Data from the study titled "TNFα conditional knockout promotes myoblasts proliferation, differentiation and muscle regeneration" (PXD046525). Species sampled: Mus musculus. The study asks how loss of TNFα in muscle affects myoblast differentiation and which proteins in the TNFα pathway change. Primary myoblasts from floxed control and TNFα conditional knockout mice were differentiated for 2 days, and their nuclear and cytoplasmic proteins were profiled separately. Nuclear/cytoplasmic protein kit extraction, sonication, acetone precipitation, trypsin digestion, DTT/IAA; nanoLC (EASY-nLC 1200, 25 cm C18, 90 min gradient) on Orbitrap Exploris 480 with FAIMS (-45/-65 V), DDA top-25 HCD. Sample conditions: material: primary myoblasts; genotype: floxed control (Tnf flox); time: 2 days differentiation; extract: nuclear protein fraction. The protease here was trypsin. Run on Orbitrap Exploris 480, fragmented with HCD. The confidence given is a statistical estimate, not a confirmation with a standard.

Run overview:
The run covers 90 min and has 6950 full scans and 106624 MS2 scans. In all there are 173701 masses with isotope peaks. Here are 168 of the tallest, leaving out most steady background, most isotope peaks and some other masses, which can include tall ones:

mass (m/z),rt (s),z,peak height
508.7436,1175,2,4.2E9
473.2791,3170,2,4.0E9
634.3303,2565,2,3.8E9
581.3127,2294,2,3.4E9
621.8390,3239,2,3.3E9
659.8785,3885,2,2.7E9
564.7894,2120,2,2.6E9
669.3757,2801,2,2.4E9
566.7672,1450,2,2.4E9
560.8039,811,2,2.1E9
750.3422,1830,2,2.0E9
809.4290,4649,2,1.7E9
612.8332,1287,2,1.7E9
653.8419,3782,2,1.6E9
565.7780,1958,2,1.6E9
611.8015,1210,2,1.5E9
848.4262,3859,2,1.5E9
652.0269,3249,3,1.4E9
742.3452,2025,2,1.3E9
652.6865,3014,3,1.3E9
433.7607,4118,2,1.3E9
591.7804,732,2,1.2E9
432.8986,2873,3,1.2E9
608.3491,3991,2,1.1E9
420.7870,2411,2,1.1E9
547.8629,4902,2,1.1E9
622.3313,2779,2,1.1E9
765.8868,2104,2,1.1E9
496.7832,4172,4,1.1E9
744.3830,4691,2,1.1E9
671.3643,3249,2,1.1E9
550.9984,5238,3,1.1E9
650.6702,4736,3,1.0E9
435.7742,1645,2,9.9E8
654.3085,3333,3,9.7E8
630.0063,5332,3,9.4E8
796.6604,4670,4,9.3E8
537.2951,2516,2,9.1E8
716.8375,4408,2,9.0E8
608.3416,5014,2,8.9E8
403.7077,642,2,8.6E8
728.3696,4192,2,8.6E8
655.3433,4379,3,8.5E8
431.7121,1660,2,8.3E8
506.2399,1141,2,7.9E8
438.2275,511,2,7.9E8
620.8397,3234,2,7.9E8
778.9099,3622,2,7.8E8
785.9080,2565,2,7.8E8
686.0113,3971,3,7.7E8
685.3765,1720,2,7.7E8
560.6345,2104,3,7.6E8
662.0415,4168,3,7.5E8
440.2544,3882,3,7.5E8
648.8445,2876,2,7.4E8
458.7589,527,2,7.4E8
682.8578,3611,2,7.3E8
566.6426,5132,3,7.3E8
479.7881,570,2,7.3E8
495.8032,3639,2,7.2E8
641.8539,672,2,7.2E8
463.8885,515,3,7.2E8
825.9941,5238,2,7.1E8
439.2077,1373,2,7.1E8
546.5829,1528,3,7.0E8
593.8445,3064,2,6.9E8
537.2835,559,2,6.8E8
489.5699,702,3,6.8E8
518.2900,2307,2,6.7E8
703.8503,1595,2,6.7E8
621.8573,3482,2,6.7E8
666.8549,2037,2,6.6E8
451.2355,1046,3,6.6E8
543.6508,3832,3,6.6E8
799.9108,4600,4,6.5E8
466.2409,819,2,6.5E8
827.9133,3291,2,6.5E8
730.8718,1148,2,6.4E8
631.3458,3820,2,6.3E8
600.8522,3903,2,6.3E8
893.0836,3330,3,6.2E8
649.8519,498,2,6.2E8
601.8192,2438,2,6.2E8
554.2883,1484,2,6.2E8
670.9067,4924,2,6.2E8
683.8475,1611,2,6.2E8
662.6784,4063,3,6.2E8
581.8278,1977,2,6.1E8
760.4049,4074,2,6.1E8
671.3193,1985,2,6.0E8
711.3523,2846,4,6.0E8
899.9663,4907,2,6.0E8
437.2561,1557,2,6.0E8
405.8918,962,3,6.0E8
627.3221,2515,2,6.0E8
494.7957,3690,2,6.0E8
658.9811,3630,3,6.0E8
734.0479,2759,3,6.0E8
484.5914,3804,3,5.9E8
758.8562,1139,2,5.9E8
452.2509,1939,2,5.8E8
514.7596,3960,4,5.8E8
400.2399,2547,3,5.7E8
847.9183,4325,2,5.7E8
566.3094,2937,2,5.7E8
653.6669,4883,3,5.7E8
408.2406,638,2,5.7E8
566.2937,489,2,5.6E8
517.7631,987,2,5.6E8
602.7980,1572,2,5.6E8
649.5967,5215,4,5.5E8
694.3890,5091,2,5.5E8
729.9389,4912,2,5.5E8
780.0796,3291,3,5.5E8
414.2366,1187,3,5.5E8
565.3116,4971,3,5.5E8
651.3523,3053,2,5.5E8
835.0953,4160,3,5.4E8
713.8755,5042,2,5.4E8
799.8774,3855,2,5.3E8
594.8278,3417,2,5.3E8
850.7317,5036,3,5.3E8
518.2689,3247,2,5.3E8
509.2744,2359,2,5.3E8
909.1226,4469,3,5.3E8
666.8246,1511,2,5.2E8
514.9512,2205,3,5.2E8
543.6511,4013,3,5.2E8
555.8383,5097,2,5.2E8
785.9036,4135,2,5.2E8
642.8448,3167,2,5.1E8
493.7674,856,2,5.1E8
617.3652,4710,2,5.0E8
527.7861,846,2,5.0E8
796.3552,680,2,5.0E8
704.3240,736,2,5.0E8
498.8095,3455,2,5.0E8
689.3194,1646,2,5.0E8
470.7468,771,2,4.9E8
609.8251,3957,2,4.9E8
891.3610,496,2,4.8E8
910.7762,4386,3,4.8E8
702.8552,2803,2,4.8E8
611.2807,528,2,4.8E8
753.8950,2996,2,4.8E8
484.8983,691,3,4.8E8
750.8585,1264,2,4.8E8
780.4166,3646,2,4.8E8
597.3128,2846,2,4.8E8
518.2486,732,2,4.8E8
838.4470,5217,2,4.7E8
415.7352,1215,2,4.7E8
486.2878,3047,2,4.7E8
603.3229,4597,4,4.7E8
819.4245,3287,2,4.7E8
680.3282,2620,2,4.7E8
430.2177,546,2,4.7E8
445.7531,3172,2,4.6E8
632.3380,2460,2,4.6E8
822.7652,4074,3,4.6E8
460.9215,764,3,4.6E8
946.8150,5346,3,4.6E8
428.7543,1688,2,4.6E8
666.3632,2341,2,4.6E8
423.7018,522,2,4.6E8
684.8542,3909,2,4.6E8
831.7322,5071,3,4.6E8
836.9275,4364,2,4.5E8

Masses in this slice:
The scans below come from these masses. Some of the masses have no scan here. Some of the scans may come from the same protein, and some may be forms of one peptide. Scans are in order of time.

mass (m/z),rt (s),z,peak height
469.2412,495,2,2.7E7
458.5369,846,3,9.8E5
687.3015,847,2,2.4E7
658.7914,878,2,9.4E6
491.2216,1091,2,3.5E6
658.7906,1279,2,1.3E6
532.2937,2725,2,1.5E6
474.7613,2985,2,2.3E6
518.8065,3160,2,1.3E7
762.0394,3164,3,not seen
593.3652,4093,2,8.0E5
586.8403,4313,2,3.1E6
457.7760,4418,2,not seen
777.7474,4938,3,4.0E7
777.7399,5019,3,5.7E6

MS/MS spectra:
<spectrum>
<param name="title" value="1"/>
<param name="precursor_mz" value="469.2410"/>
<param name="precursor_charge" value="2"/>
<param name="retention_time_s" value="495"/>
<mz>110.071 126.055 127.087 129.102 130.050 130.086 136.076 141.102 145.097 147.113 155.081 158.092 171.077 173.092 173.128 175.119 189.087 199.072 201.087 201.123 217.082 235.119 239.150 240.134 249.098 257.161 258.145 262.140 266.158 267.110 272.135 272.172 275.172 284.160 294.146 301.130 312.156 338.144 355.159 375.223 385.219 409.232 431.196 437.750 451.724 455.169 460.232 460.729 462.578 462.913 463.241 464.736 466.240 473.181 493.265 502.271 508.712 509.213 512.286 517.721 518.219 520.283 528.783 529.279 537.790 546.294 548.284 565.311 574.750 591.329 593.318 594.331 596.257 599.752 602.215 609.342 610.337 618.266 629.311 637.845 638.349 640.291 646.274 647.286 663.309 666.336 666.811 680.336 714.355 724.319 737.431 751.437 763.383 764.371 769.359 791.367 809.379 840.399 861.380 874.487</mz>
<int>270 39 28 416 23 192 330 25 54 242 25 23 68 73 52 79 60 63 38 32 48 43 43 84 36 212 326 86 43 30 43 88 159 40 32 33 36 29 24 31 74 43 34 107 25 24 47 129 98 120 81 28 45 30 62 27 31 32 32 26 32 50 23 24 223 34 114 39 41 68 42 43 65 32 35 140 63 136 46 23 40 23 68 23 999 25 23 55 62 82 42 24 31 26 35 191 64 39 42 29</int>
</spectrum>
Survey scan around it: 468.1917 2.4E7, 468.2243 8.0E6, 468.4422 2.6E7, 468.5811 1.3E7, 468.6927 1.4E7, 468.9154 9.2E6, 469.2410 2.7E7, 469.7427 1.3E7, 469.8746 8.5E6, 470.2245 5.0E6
Likeliest peptide: RDIYDQK
ID confidence: very high
From: Calponin-3 (Cnn3, Q9DAW9)
Fragment assignments:
| m/z | ion |
|---|---|
| 663.309 | b5 |
| 129.102 | y1-H2O |
| 136.076 | Imm-Y |
| 258.145 | y2-NH3 |
| 147.113 | y1 |
| 257.161 | y2-H2O |
| 130.086 | y1-NH3 |
| 791.367 | b6 |
| 275.172 | y2 |
| 460.729 | p-NH3 2+ |
| 548.284 | b4 |
| 385.219 | b3 |
| 460.232 | p-H2O 2+ |
| 272.135 | b2 |

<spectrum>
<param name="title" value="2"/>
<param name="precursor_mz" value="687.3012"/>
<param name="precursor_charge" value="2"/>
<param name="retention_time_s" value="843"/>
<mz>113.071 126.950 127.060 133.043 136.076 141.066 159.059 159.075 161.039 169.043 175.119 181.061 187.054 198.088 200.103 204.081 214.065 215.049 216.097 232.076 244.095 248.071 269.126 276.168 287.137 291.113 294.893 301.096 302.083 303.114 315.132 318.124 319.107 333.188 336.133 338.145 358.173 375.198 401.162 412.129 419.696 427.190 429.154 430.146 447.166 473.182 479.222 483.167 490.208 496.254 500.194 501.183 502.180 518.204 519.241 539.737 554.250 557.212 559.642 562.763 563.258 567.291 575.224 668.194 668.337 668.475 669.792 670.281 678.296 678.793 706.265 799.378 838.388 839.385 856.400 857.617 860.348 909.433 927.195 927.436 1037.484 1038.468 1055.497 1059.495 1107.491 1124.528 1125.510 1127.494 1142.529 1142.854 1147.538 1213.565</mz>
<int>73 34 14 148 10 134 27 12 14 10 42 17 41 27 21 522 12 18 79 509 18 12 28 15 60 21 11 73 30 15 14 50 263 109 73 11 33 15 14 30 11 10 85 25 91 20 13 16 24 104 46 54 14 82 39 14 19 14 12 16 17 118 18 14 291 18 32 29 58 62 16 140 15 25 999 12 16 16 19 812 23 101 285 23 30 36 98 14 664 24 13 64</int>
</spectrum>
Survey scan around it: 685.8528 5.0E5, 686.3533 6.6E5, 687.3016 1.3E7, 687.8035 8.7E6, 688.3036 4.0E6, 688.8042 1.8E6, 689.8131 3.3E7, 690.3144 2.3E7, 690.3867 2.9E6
Likeliest peptide: C(cam)ASQAGMTAYGTR
ID confidence: very high
From: Calponin-3 (Cnn3, Q9DAW9)
Fragment assignments:
| m/z | ion |
|---|---|
| 856.400 | y8 |
| 927.436 | y9 |
| 1142.529 | y11 |
| 204.081 | a2 |
| 232.076 | b2 |
| 668.337 | y6 |
| 1055.497 | y10 |
| 319.107 | b3 |
| 133.043 | a1 |
| 799.378 | y7 |
| 141.066 | AS-H2O internal |
| 567.291 | y5 |
| 333.188 | y3 |
| 496.254 | y4 |
| 1038.468 | y10-NH3 |
| 1125.510 | y11-NH3 |
| 447.166 | b4 |
| 429.154 | b4-H2O |
| 518.204 | b5 |
| 216.097 | SQ internal |
| 301.096 | b3-H2O |
| 1213.565 | y12 |
| 678.793 | p-NH3 2+ |
| 287.137 | ASQ internal |
| 678.296 | p-H2O 2+ |
| 500.194 | b5-H2O |
| 175.119 | y1 |
| 519.241 | y10-H2O 2+ |
| 358.173 | ASQA internal |
| 269.126 | ASQ-H2O internal |
| 198.088 | SQ-H2O internal |
| 490.208 | a5 |
| 1037.484 | y10-H2O |
| 200.103 | QA internal |
| 291.113 | a3 |
| 575.224 | b6 |
| 563.258 | y11-NH3 2+ |
| 562.763 | y11-H2O 2+ |
| 860.348 | b9-H2O |
| 909.433 | y9-H2O |
| 706.265 | b7 |
| 276.168 | y2 |
| 838.388 | y8-H2O |
| 557.212 | b6-H2O |
| 479.222 | y4-NH3 |
| 159.075 | AS internal |
| 214.065 | b2-H2O |
| 419.696 | y8-H2O 2+ |
| 136.076 | Imm-Y |

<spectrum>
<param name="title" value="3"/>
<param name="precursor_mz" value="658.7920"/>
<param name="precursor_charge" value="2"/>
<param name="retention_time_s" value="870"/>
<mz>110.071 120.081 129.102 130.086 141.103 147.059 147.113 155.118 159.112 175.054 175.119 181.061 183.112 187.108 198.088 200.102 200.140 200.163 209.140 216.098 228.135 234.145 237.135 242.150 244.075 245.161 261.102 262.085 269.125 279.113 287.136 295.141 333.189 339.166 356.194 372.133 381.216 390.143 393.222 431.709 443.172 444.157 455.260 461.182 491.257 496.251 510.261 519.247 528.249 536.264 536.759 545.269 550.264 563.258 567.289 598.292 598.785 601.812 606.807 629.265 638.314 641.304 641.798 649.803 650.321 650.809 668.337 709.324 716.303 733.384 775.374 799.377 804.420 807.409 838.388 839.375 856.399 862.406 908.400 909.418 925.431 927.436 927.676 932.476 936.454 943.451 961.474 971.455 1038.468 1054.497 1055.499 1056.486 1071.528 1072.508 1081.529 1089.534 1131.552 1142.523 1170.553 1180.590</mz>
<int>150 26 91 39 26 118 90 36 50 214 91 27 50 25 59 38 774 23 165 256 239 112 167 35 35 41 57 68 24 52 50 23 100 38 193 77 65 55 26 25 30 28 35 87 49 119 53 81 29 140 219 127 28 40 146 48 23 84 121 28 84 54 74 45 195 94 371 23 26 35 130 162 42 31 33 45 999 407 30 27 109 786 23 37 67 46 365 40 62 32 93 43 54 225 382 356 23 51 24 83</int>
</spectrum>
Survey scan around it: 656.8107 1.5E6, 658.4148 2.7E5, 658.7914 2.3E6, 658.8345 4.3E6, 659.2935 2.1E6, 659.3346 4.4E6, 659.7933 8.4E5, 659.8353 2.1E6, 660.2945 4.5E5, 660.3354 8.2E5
Compared with scan 2, this peptide measures about 57.02 Da lighter. Shared peaks include that scan's y4, y5, y6, y7, y8, y9, y10 and y11. Shifted by that mass: scan 2's b2 to 175.054, b3 to 262.085, b4 to 390.143, b5 to 461.182.
Likeliest peptide: CASQAGMTAYGTR
ID confidence: very high
From: Calponin-3 (Cnn3, Q9DAW9)
Fragment assignments:
| m/z | ion |
|---|---|
| 856.399 | y8 |
| 927.436 | y9 |
| 668.337 | y6 |
| 175.054 | b2 |
| 650.321 | y6-H2O |
| 799.377 | y7 |
| 567.289 | y5 |
| 496.251 | y4 |
| 147.059 | a2 |
| 333.189 | y3 |
| 1055.499 | y10 |
| 175.119 | y1 |
| 461.182 | b5 |
| 519.247 | y10-H2O 2+ |
| 372.133 | b4-H2O |
| 262.085 | b3 |
| 1038.468 | y10-NH3 |
| 390.143 | b4 |
| 1142.523 | y11 |
| 287.136 | ASQ internal |
| 839.375 | y8-NH3 |
| 563.258 | y11-NH3 2+ |
| 244.075 | b3-H2O |
| 838.388 | y8-H2O |
| 443.172 | b5-H2O |
| 528.249 | y10 2+ |
| 550.264 | y5-NH3 |
| 444.157 | b5-NH3 |
| 909.418 | y9-H2O |
| 269.125 | ASQ-H2O internal |

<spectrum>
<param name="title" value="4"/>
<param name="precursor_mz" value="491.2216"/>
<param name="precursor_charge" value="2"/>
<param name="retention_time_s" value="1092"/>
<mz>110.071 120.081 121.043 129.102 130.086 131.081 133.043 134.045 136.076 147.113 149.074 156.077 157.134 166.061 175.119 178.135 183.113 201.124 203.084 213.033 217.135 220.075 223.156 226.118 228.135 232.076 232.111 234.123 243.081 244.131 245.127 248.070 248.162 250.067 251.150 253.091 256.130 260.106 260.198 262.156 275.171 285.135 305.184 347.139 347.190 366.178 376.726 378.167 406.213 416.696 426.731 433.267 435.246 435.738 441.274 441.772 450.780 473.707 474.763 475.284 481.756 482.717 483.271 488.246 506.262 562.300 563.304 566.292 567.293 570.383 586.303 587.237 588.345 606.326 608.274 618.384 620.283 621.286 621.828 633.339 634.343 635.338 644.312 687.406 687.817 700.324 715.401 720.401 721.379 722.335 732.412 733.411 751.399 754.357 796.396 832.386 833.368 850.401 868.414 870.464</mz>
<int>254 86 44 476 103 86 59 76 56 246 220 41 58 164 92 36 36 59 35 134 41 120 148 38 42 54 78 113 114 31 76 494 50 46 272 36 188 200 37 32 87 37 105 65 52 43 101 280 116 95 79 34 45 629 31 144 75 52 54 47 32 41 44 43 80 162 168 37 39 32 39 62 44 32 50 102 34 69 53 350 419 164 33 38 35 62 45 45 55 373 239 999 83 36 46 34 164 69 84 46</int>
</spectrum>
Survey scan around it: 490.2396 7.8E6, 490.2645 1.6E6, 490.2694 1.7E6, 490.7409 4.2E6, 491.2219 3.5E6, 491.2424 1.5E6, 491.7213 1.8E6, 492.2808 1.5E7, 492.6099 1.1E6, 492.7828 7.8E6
Likeliest peptide: MQTDKPFD
ID confidence: very high
From: Calponin-3 (Cnn3, Q9DAW9)
Fragment assignments:
| m/z | ion |
|---|---|
| 722.335 | y6 |
| 378.167 | y3 |
| 260.106 | b2 |
| 833.368 | y7-NH3 |
| 243.081 | b2-NH3 |
| 416.696 | y7-H2O 2+ |
| 120.081 | Imm-F |
| 506.262 | y4 |
| 232.111 | a2 |
| 134.045 | y1 |
| 850.401 | y7 |
| 621.286 | y5 |
| 488.246 | y4-H2O |
| 832.386 | y7-H2O |

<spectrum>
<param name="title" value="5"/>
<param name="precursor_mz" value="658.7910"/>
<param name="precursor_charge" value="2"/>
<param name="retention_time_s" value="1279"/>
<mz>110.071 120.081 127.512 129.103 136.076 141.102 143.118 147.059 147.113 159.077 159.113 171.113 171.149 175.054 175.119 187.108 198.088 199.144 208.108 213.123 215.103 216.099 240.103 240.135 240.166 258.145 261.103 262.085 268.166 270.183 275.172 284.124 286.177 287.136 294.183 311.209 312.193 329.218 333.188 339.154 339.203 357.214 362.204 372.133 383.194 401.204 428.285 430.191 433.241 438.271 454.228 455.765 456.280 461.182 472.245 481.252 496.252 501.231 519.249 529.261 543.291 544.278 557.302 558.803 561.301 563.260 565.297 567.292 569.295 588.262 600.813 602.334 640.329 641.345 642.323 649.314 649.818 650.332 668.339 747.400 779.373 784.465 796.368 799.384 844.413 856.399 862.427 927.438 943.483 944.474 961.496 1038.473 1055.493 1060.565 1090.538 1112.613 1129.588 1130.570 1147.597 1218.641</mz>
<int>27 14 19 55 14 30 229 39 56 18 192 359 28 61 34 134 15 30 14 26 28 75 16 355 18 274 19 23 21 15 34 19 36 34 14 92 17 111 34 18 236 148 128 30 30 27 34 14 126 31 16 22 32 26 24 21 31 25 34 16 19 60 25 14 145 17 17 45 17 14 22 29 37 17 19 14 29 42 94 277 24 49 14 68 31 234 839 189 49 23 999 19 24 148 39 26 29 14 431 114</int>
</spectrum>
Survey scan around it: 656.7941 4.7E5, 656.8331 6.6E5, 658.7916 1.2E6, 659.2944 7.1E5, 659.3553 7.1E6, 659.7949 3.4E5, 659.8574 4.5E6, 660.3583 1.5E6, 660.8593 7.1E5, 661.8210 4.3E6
The same precursor as scan 3, but 7 min later. Recurring here: that scan's y3, y4, y5, y6, y7, y8, y9 and y10.
Likeliest peptide: CASQAGMTAYGTR
ID confidence: high
From: Calponin-3 (Cnn3, Q9DAW9)
Fragment assignments:
| m/z | ion |
|---|---|
| 856.399 | y8 |
| 927.438 | y9 |
| 668.339 | y6 |
| 799.384 | y7 |
| 175.054 | b2 |
| 567.292 | y5 |
| 650.332 | y6-H2O |
| 147.059 | a2 |
| 519.249 | y10-H2O 2+ |
| 175.119 | y1 |
| 333.188 | y3 |
| 496.252 | y4 |
| 372.133 | b4-H2O |
| 461.182 | b5 |
| 1055.493 | y10 |
| 262.085 | b3 |
| 1038.473 | y10-NH3 |
| 563.260 | y11-NH3 2+ |
| 136.076 | Imm-Y |

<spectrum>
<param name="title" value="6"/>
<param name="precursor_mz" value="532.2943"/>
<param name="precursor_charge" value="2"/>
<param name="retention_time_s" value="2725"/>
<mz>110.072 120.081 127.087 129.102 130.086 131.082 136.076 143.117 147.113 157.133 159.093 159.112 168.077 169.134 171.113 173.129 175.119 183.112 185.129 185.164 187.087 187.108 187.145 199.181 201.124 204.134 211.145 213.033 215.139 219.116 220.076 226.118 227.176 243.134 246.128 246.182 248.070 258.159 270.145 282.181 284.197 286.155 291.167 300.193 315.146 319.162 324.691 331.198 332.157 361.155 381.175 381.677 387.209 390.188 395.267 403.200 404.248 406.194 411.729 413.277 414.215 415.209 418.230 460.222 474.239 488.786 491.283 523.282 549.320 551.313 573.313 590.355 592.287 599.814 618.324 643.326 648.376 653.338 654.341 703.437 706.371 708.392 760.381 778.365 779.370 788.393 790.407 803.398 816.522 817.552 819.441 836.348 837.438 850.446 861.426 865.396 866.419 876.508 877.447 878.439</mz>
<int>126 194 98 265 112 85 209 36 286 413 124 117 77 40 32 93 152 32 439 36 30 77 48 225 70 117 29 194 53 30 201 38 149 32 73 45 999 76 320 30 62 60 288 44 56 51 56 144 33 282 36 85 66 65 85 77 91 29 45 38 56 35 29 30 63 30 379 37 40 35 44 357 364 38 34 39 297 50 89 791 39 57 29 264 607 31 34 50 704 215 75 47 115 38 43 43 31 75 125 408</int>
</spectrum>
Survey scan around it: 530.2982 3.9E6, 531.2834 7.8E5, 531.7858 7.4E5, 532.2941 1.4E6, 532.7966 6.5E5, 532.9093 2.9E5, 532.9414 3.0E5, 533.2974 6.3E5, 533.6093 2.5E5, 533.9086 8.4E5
Likeliest peptide: SC(cam)ILVSISGK
ID confidence: very high
From: Integrator complex subunit 11 (Ints11, Q9CWS4)
Fragment assignments:
| m/z | ion |
|---|---|
| 248.070 | b2 |
| 703.437 | y7 |
| 816.522 | y8 |
| 491.283 | y5 |
| 590.355 | y6 |
| 291.167 | y3 |
| 147.113 | y1 |
| 361.155 | b3 |
| 129.102 | y1-H2O |
| 220.076 | a2 |
| 204.134 | y2 |
| 130.086 | y1-NH3 |
| 404.248 | y4 |
| 187.108 | y2-NH3 |
| 387.209 | C(cam)IL internal |
| 474.239 | b4 |
| 300.193 | LVS internal |
| 573.313 | b5 |
| 413.277 | ILVS internal |
| 282.181 | LVS-H2O internal |

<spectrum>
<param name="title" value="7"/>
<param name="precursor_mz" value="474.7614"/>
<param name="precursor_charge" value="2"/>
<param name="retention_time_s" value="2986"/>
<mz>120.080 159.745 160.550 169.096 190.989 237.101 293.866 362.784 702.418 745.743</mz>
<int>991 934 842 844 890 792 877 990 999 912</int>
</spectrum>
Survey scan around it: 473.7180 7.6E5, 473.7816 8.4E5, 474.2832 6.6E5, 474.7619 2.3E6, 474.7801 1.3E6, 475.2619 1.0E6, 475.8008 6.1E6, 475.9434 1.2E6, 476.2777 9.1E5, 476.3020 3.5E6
Likeliest peptide: VM(ox)DLSIVR
ID confidence: low
From: Nuclear factor NF-kappa-B p100 subunit (Nfkb2, Q9WTK5), if the peptide is right
Fragment assignments:
| m/z | ion |
|---|---|
| 702.418 | y6 |

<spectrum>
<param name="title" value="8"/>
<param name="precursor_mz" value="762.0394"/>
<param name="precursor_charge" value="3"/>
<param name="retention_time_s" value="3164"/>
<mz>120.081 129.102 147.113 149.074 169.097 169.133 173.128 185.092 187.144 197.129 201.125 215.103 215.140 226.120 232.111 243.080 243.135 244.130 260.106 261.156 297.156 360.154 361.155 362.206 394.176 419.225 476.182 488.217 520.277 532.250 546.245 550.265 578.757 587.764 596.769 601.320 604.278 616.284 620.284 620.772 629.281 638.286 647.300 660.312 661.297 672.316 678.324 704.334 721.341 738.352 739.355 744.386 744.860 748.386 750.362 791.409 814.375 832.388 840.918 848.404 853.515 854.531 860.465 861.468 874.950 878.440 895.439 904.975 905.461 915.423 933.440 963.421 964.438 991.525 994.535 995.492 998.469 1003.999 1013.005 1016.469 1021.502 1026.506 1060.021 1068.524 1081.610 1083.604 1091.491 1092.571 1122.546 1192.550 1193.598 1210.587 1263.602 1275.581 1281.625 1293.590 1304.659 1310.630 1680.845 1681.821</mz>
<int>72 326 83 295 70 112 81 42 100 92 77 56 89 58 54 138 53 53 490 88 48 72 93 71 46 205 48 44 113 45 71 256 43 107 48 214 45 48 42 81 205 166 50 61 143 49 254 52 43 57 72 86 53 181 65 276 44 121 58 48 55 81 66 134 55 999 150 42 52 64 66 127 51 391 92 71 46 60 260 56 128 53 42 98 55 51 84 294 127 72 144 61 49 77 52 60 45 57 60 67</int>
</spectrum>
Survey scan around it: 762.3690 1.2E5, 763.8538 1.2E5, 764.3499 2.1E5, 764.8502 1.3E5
Likeliest peptide: MQTDKPFDQTTISLQMGTNK
ID confidence: very high
From: Calponin-3 (Cnn3, Q9DAW9)
Fragment assignments:
| m/z | ion |
|---|---|
| 878.440 | y8 |
| 260.106 | b2 |
| 991.525 | y9 |
| 129.102 | y1-H2O |
| 1092.571 | y10 |
| 791.409 | y7 |
| 1013.005 | y18 2+ |
| 550.265 | y5 |
| 678.324 | y6 |
| 419.225 | y4 |
| 638.286 | b11-H2O 2+ |
| 661.297 | y6-NH3 |
| 243.080 | b2-NH3 |
| 963.421 | b8 |
| 587.764 | b10-H2O 2+ |
| 187.144 | TI-CO internal |
| 1068.524 | y19-NH3 2+ |
| 361.155 | b3 |
| 197.129 | TI-H2O internal |
| 215.140 | TI internal |
| 261.156 | y2 |
| 1091.491 | b9 |
| 147.113 | y1 |
| 173.128 | IS-CO internal |
| 201.125 | IS internal |
| 1275.581 | b11-H2O |
| 120.081 | Imm-F |
| 360.154 | PFD internal |
| 362.206 | y3 |
| 546.245 | b9 2+ |
| 933.440 | b16 2+ |
| 660.312 | y6-H2O |
| 1680.845 | y15 |
| 1003.999 | y18-H2O 2+ |
| 1293.590 | b11 |
| 840.918 | y15 2+ |
| 738.352 | b13-H2O 2+ |
| 232.111 | a2 |
| 244.130 | y2-NH3 |
| 647.300 | b11 2+ |
| 476.182 | b4 |
| 596.769 | b10 2+ |
| 848.404 | b7 |
| 604.278 | b5 |
| 1304.659 | y12-NH3 |
| 532.250 | y5-H2O |
| 488.217 | PFDQ internal |
| 904.975 | y16 2+ |

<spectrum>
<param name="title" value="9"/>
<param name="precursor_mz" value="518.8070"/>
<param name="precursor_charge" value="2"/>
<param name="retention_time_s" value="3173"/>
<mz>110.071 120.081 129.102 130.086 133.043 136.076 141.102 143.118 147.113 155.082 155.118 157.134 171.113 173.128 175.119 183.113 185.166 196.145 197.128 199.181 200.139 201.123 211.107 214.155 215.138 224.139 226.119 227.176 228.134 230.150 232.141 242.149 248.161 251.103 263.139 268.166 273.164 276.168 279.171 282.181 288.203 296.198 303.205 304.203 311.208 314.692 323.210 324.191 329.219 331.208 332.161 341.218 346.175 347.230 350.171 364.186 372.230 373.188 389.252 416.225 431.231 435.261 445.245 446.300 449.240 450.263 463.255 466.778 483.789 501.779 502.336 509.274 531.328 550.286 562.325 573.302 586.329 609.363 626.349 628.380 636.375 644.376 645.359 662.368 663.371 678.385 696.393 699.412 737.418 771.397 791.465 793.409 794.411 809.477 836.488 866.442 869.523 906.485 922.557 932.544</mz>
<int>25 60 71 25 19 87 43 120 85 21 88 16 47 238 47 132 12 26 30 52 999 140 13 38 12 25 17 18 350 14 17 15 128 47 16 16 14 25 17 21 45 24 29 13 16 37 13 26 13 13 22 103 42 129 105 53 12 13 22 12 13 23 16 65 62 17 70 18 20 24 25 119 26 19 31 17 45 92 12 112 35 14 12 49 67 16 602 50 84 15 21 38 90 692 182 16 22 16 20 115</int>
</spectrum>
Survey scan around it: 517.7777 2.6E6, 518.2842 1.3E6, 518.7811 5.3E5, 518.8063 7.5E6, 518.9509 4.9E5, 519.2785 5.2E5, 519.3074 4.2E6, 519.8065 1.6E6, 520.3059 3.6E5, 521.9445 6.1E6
Likeliest peptide: NLISYVVTK
ID confidence: very high
From: LETM1 domain-containing protein 1 (Letmd1, Q924L1)
Fragment assignments:
| m/z | ion |
|---|---|
| 200.139 | a2 |
| 809.477 | y7 |
| 696.393 | y6 |
| 228.134 | b2 |
| 173.128 | IS-CO internal |
| 201.123 | IS internal |
| 183.113 | IS-H2O internal |
| 347.230 | y3 |
| 248.161 | y2 |
| 350.171 | SYV internal |
| 341.218 | b3 |
| 609.363 | y5 |
| 136.076 | Imm-Y |
| 147.113 | y1 |
| 129.102 | y1-H2O |
| 463.255 | ISYV internal |
| 446.300 | y4 |
| 449.240 | SYVV internal |
| 364.186 | ISY internal |
| 199.181 | LI-CO internal |
| 251.103 | SY internal |
| 346.175 | ISY-H2O internal |
| 324.191 | b3-NH3 |
| 130.086 | y1-NH3 |
| 332.161 | SYV-H2O internal |
| 791.465 | y7-H2O |
| 922.557 | y8 |
| 227.176 | LI internal |
| 573.302 | b5-H2O |
| 263.139 | YV internal |
| 678.385 | y6-H2O |
| 230.150 | y2-H2O |
| 329.219 | y3-H2O |
| 323.210 | b3-H2O |
| 211.107 | b2-NH3 |
| 215.138 | y4-NH3 2+ |

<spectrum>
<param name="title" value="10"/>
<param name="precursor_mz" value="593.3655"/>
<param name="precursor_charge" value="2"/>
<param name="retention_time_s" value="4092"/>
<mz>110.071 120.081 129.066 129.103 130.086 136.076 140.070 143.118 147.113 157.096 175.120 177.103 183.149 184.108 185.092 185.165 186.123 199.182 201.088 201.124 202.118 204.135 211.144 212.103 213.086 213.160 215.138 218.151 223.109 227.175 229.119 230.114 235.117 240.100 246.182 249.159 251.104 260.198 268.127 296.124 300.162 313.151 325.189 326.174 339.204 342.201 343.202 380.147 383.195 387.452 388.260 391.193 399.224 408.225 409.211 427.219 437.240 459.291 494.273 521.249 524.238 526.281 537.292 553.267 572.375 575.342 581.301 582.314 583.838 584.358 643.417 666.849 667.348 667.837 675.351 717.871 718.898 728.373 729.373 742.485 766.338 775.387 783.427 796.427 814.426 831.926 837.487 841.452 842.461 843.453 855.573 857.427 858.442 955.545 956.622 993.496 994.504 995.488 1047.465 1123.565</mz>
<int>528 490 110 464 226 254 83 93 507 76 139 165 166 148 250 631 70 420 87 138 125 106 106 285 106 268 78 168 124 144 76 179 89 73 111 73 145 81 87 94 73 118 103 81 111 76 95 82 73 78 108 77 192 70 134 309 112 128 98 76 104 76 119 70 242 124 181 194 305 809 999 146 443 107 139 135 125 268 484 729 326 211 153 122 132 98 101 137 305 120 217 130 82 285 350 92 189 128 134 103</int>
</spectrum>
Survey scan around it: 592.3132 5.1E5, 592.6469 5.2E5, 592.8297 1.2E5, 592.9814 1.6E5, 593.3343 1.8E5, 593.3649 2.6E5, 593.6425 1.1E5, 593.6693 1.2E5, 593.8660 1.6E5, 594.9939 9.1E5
Likeliest peptide: QTTLVALAGLAK
ID confidence: very high
From: Calponin-3 (Cnn3, Q9DAW9)
Fragment assignments:
| m/z | ion |
|---|---|
| 643.417 | y7 |
| 584.358 | p-H2O 2+ |
| 742.485 | y8 |
| 147.113 | y1 |
| 129.103 | y1-H2O |
| 956.622 | y10 |
| 427.219 | b4-NH3 |
| 212.103 | b2-H2O |
| 572.375 | y6 |
| 130.086 | y1-NH3 |
| 855.573 | y9 |
| 230.114 | b2 |
| 218.151 | y2 |
| 201.124 | y2-NH3 |
| 459.291 | y5 |
| 202.118 | a2 |
| 313.151 | b3-H2O |
| 388.260 | y4 |
| 213.086 | b2-NH3 |
| 837.487 | b9-H2O |
| 526.281 | b5-NH3 |

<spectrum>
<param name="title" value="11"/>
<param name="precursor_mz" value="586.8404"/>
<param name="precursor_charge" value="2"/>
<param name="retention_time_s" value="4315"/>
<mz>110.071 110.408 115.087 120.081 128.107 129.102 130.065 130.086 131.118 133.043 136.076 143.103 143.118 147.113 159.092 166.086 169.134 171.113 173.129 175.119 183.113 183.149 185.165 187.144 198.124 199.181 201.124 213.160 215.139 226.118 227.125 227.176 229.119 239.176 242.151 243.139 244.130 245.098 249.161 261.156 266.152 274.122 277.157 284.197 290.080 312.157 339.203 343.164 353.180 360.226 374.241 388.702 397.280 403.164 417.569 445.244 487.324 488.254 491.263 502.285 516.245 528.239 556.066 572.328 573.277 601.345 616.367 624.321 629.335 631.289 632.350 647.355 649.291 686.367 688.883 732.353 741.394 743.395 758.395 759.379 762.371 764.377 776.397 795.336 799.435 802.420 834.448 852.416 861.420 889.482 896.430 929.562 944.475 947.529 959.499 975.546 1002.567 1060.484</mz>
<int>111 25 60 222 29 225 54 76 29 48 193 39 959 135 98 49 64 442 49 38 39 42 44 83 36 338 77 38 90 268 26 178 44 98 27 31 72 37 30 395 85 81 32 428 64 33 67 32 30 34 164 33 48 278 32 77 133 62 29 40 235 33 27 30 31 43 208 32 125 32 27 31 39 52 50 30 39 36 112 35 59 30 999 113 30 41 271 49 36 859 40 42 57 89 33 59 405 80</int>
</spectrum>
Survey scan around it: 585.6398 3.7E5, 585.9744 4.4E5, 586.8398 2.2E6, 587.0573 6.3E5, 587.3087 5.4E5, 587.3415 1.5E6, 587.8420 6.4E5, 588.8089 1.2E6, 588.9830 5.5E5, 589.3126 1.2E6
Likeliest peptide: GIILC(cam)ELINK
ID confidence: very high
From: Calponin-3 (Cnn3, Q9DAW9)
Fragment assignments:
| m/z | ion |
|---|---|
| 776.397 | y6 |
| 143.118 | a2 |
| 889.482 | y7 |
| 171.113 | b2 |
| 284.197 | b3 |
| 1002.567 | y8 |
| 261.156 | y2 |
| 199.181 | II-CO internal |
| 403.164 | LC(cam)E internal |
| 516.245 | ILC(cam)E internal |
| 129.102 | y1-H2O |
| 616.367 | y5 |
| 227.176 | II internal |
| 374.241 | y3 |
| 147.113 | y1 |
| 487.324 | y4 |
| 274.122 | LC(cam) internal |
| 445.244 | y7 2+ |
| 130.086 | y1-NH3 |
| 244.130 | y2-NH3 |
| 290.080 | C(cam)E internal |
| 133.043 | Imm-C(cam) |
| 397.280 | b4 |
| 388.702 | y6 2+ |
| 799.435 | b7 |

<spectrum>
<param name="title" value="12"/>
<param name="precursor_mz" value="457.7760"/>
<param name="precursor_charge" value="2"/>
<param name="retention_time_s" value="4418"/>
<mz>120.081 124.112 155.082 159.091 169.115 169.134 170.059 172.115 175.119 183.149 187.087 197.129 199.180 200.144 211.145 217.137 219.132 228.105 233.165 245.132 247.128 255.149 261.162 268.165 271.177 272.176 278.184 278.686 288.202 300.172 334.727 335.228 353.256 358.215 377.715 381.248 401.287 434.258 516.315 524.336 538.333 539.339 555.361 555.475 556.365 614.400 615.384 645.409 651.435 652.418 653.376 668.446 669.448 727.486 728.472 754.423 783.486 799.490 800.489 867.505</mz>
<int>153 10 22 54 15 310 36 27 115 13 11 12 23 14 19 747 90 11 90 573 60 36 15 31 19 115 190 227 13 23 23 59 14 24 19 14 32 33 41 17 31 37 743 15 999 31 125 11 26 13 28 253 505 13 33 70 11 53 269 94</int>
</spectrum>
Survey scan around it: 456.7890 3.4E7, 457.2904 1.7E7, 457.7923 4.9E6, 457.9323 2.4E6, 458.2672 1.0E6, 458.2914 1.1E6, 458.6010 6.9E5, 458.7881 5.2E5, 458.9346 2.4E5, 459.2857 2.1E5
Likeliest peptide: WLDVLIR
ID confidence: high
From: Phosphatidylinositol 3,4,5-trisphosphate-dependent Rac exchanger 1 protein (Prex1, B2RXQ5)
Fragment assignments:
| m/z | ion |
|---|---|
| 615.384 | y5 |
| 175.119 | y1 |
| 272.176 | a2 |
| 159.091 | Imm-W |
| 728.472 | y6 |
| 401.287 | y3 |
| 300.172 | b2 |
| 271.177 | y2-NH3 |
| 288.202 | y2 |

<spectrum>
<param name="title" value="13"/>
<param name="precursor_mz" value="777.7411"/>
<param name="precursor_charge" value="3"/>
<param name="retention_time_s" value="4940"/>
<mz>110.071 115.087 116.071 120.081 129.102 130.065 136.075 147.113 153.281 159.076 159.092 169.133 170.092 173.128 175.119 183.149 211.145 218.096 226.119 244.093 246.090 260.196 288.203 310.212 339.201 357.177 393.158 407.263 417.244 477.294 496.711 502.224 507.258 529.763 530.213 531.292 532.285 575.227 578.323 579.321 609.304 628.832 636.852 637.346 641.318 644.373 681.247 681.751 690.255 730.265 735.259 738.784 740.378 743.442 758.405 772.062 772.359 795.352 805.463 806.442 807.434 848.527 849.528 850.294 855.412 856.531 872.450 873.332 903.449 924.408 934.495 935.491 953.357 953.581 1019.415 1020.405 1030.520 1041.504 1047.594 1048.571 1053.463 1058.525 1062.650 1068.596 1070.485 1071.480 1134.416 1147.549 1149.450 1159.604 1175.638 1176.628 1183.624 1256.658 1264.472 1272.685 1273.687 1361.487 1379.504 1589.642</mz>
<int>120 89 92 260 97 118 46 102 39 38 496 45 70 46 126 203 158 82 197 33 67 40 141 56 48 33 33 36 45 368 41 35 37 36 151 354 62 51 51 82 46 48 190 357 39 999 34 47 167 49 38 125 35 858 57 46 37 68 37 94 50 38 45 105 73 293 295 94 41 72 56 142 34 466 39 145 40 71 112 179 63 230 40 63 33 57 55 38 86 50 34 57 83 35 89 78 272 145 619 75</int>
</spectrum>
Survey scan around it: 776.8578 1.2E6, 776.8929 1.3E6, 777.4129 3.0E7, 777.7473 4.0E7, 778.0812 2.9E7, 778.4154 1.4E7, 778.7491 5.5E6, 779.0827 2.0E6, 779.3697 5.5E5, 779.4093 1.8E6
Likeliest peptide: KVNESSLNWPQLEN(deam)IGNFIK
ID confidence: low
Also possible: KVNESSLNWPQLENIGN(deam)FIK [low]
From: Calponin-3 (Cnn3, Q9DAW9)
Fragment assignments for the first candidate:
| m/z | ion |
|---|---|
| 159.092 | Imm-W |
| 637.346 | y11 2+ |
| 872.450 | b8 |
| 1273.687 | y11 |
| 120.081 | Imm-F |
| 1058.525 | b9 |
| 1048.571 | y9 |
| 211.145 | b2-NH3 |
| 935.491 | y8 |
| 147.113 | y1 |
| 129.102 | y1-H2O |
| 806.442 | y7 |
| 855.412 | b8-NH3 |
| 1041.504 | b9-NH3 |
| 1176.628 | y10 |
| 758.405 | b7 |
| 578.323 | y5 |
| 1159.604 | y10-NH3 |
| 628.832 | y11-NH3 2+ |
| 339.201 | PQL internal |
| 772.062 | p-NH3 3+ |
| 260.196 | y2 |
| 529.763 | b9 2+ |
| 407.263 | y3 |
| 1256.658 | y11-NH3 |

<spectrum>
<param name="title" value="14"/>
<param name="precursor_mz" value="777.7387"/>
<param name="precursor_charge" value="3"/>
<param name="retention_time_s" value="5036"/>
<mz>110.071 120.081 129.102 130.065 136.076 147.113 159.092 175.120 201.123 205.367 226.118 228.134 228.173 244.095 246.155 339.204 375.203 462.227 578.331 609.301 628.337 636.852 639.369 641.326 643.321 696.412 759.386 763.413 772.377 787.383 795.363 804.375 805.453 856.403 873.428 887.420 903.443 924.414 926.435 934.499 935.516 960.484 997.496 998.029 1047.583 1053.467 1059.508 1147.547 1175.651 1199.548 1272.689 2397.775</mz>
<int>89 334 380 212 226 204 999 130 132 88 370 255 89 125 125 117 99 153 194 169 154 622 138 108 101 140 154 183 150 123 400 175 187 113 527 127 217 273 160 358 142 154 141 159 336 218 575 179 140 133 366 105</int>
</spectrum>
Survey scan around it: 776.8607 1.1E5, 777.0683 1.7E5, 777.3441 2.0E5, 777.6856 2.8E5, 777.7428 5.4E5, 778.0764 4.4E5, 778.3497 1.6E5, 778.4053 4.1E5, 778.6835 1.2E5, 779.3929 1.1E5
Likeliest peptide: KVN(deam)ESSLNWPQLENIGNFIK
ID confidence: high
From: Calponin-3 (Cnn3, Q9DAW9)
Fragment assignments:
| m/z | ion |
|---|---|
| 159.092 | Imm-W |
| 636.852 | y11 2+ |
| 1059.508 | b9 |
| 873.428 | b8 |
| 129.102 | y1-H2O |
| 226.118 | PQ internal |
| 1272.689 | y11 |
| 934.499 | y8 |
| 1047.583 | y9 |
| 120.081 | Imm-F |
| 228.134 | LN internal |
| 147.113 | y1 |
| 578.331 | y5 |
| 805.453 | y7 |
| 628.337 | y11-NH3 2+ |
| 759.386 | b7 |
| 1175.651 | y10 |
| 201.123 | SL internal |
| 244.095 | EN internal |
| 339.204 | PQL internal |
| 856.403 | b8-NH3 |
| 375.203 | NFI internal |
| 228.173 | b2 |

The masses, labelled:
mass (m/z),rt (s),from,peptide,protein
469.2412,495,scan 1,RDIYDQK,Cnn3
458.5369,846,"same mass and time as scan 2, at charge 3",C(cam)ASQAGMTAYGTR,Cnn3
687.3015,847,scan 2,C(cam)ASQAGMTAYGTR,Cnn3
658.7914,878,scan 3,CASQAGMTAYGTR,Cnn3
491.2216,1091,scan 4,MQTDKPFD,Cnn3
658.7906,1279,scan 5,CASQAGMTAYGTR,Cnn3
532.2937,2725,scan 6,SC(cam)ILVSISGK,Ints11
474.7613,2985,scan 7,VM(ox)DLSIVR (uncertain),"Nfkb2, if the peptide is right"
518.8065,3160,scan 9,NLISYVVTK,Letmd1
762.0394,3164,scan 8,MQTDKPFDQTTISLQMGTNK,Cnn3
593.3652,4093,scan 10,QTTLVALAGLAK,Cnn3
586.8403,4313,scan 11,GIILC(cam)ELINK,Cnn3
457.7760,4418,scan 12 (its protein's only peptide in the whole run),WLDVLIR,Prex1 (rests on one peptide)
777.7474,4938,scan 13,KVNESSLNWPQLEN(deam)IGNFIK (site uncertain),Cnn3
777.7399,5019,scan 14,KVN(deam)ESSLNWPQLENIGNFIK,Cnn3

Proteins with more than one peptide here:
- Scans 1, 2, 3, 4, 5, 8, 10, 11, 13 and 14: 7 peptides of Calponin-3 (Cnn3, Q9DAW9). These scans cover residues 55-64, 72-91, 119-130, 173-185, 193-212 and 226-232 of its 330 residues.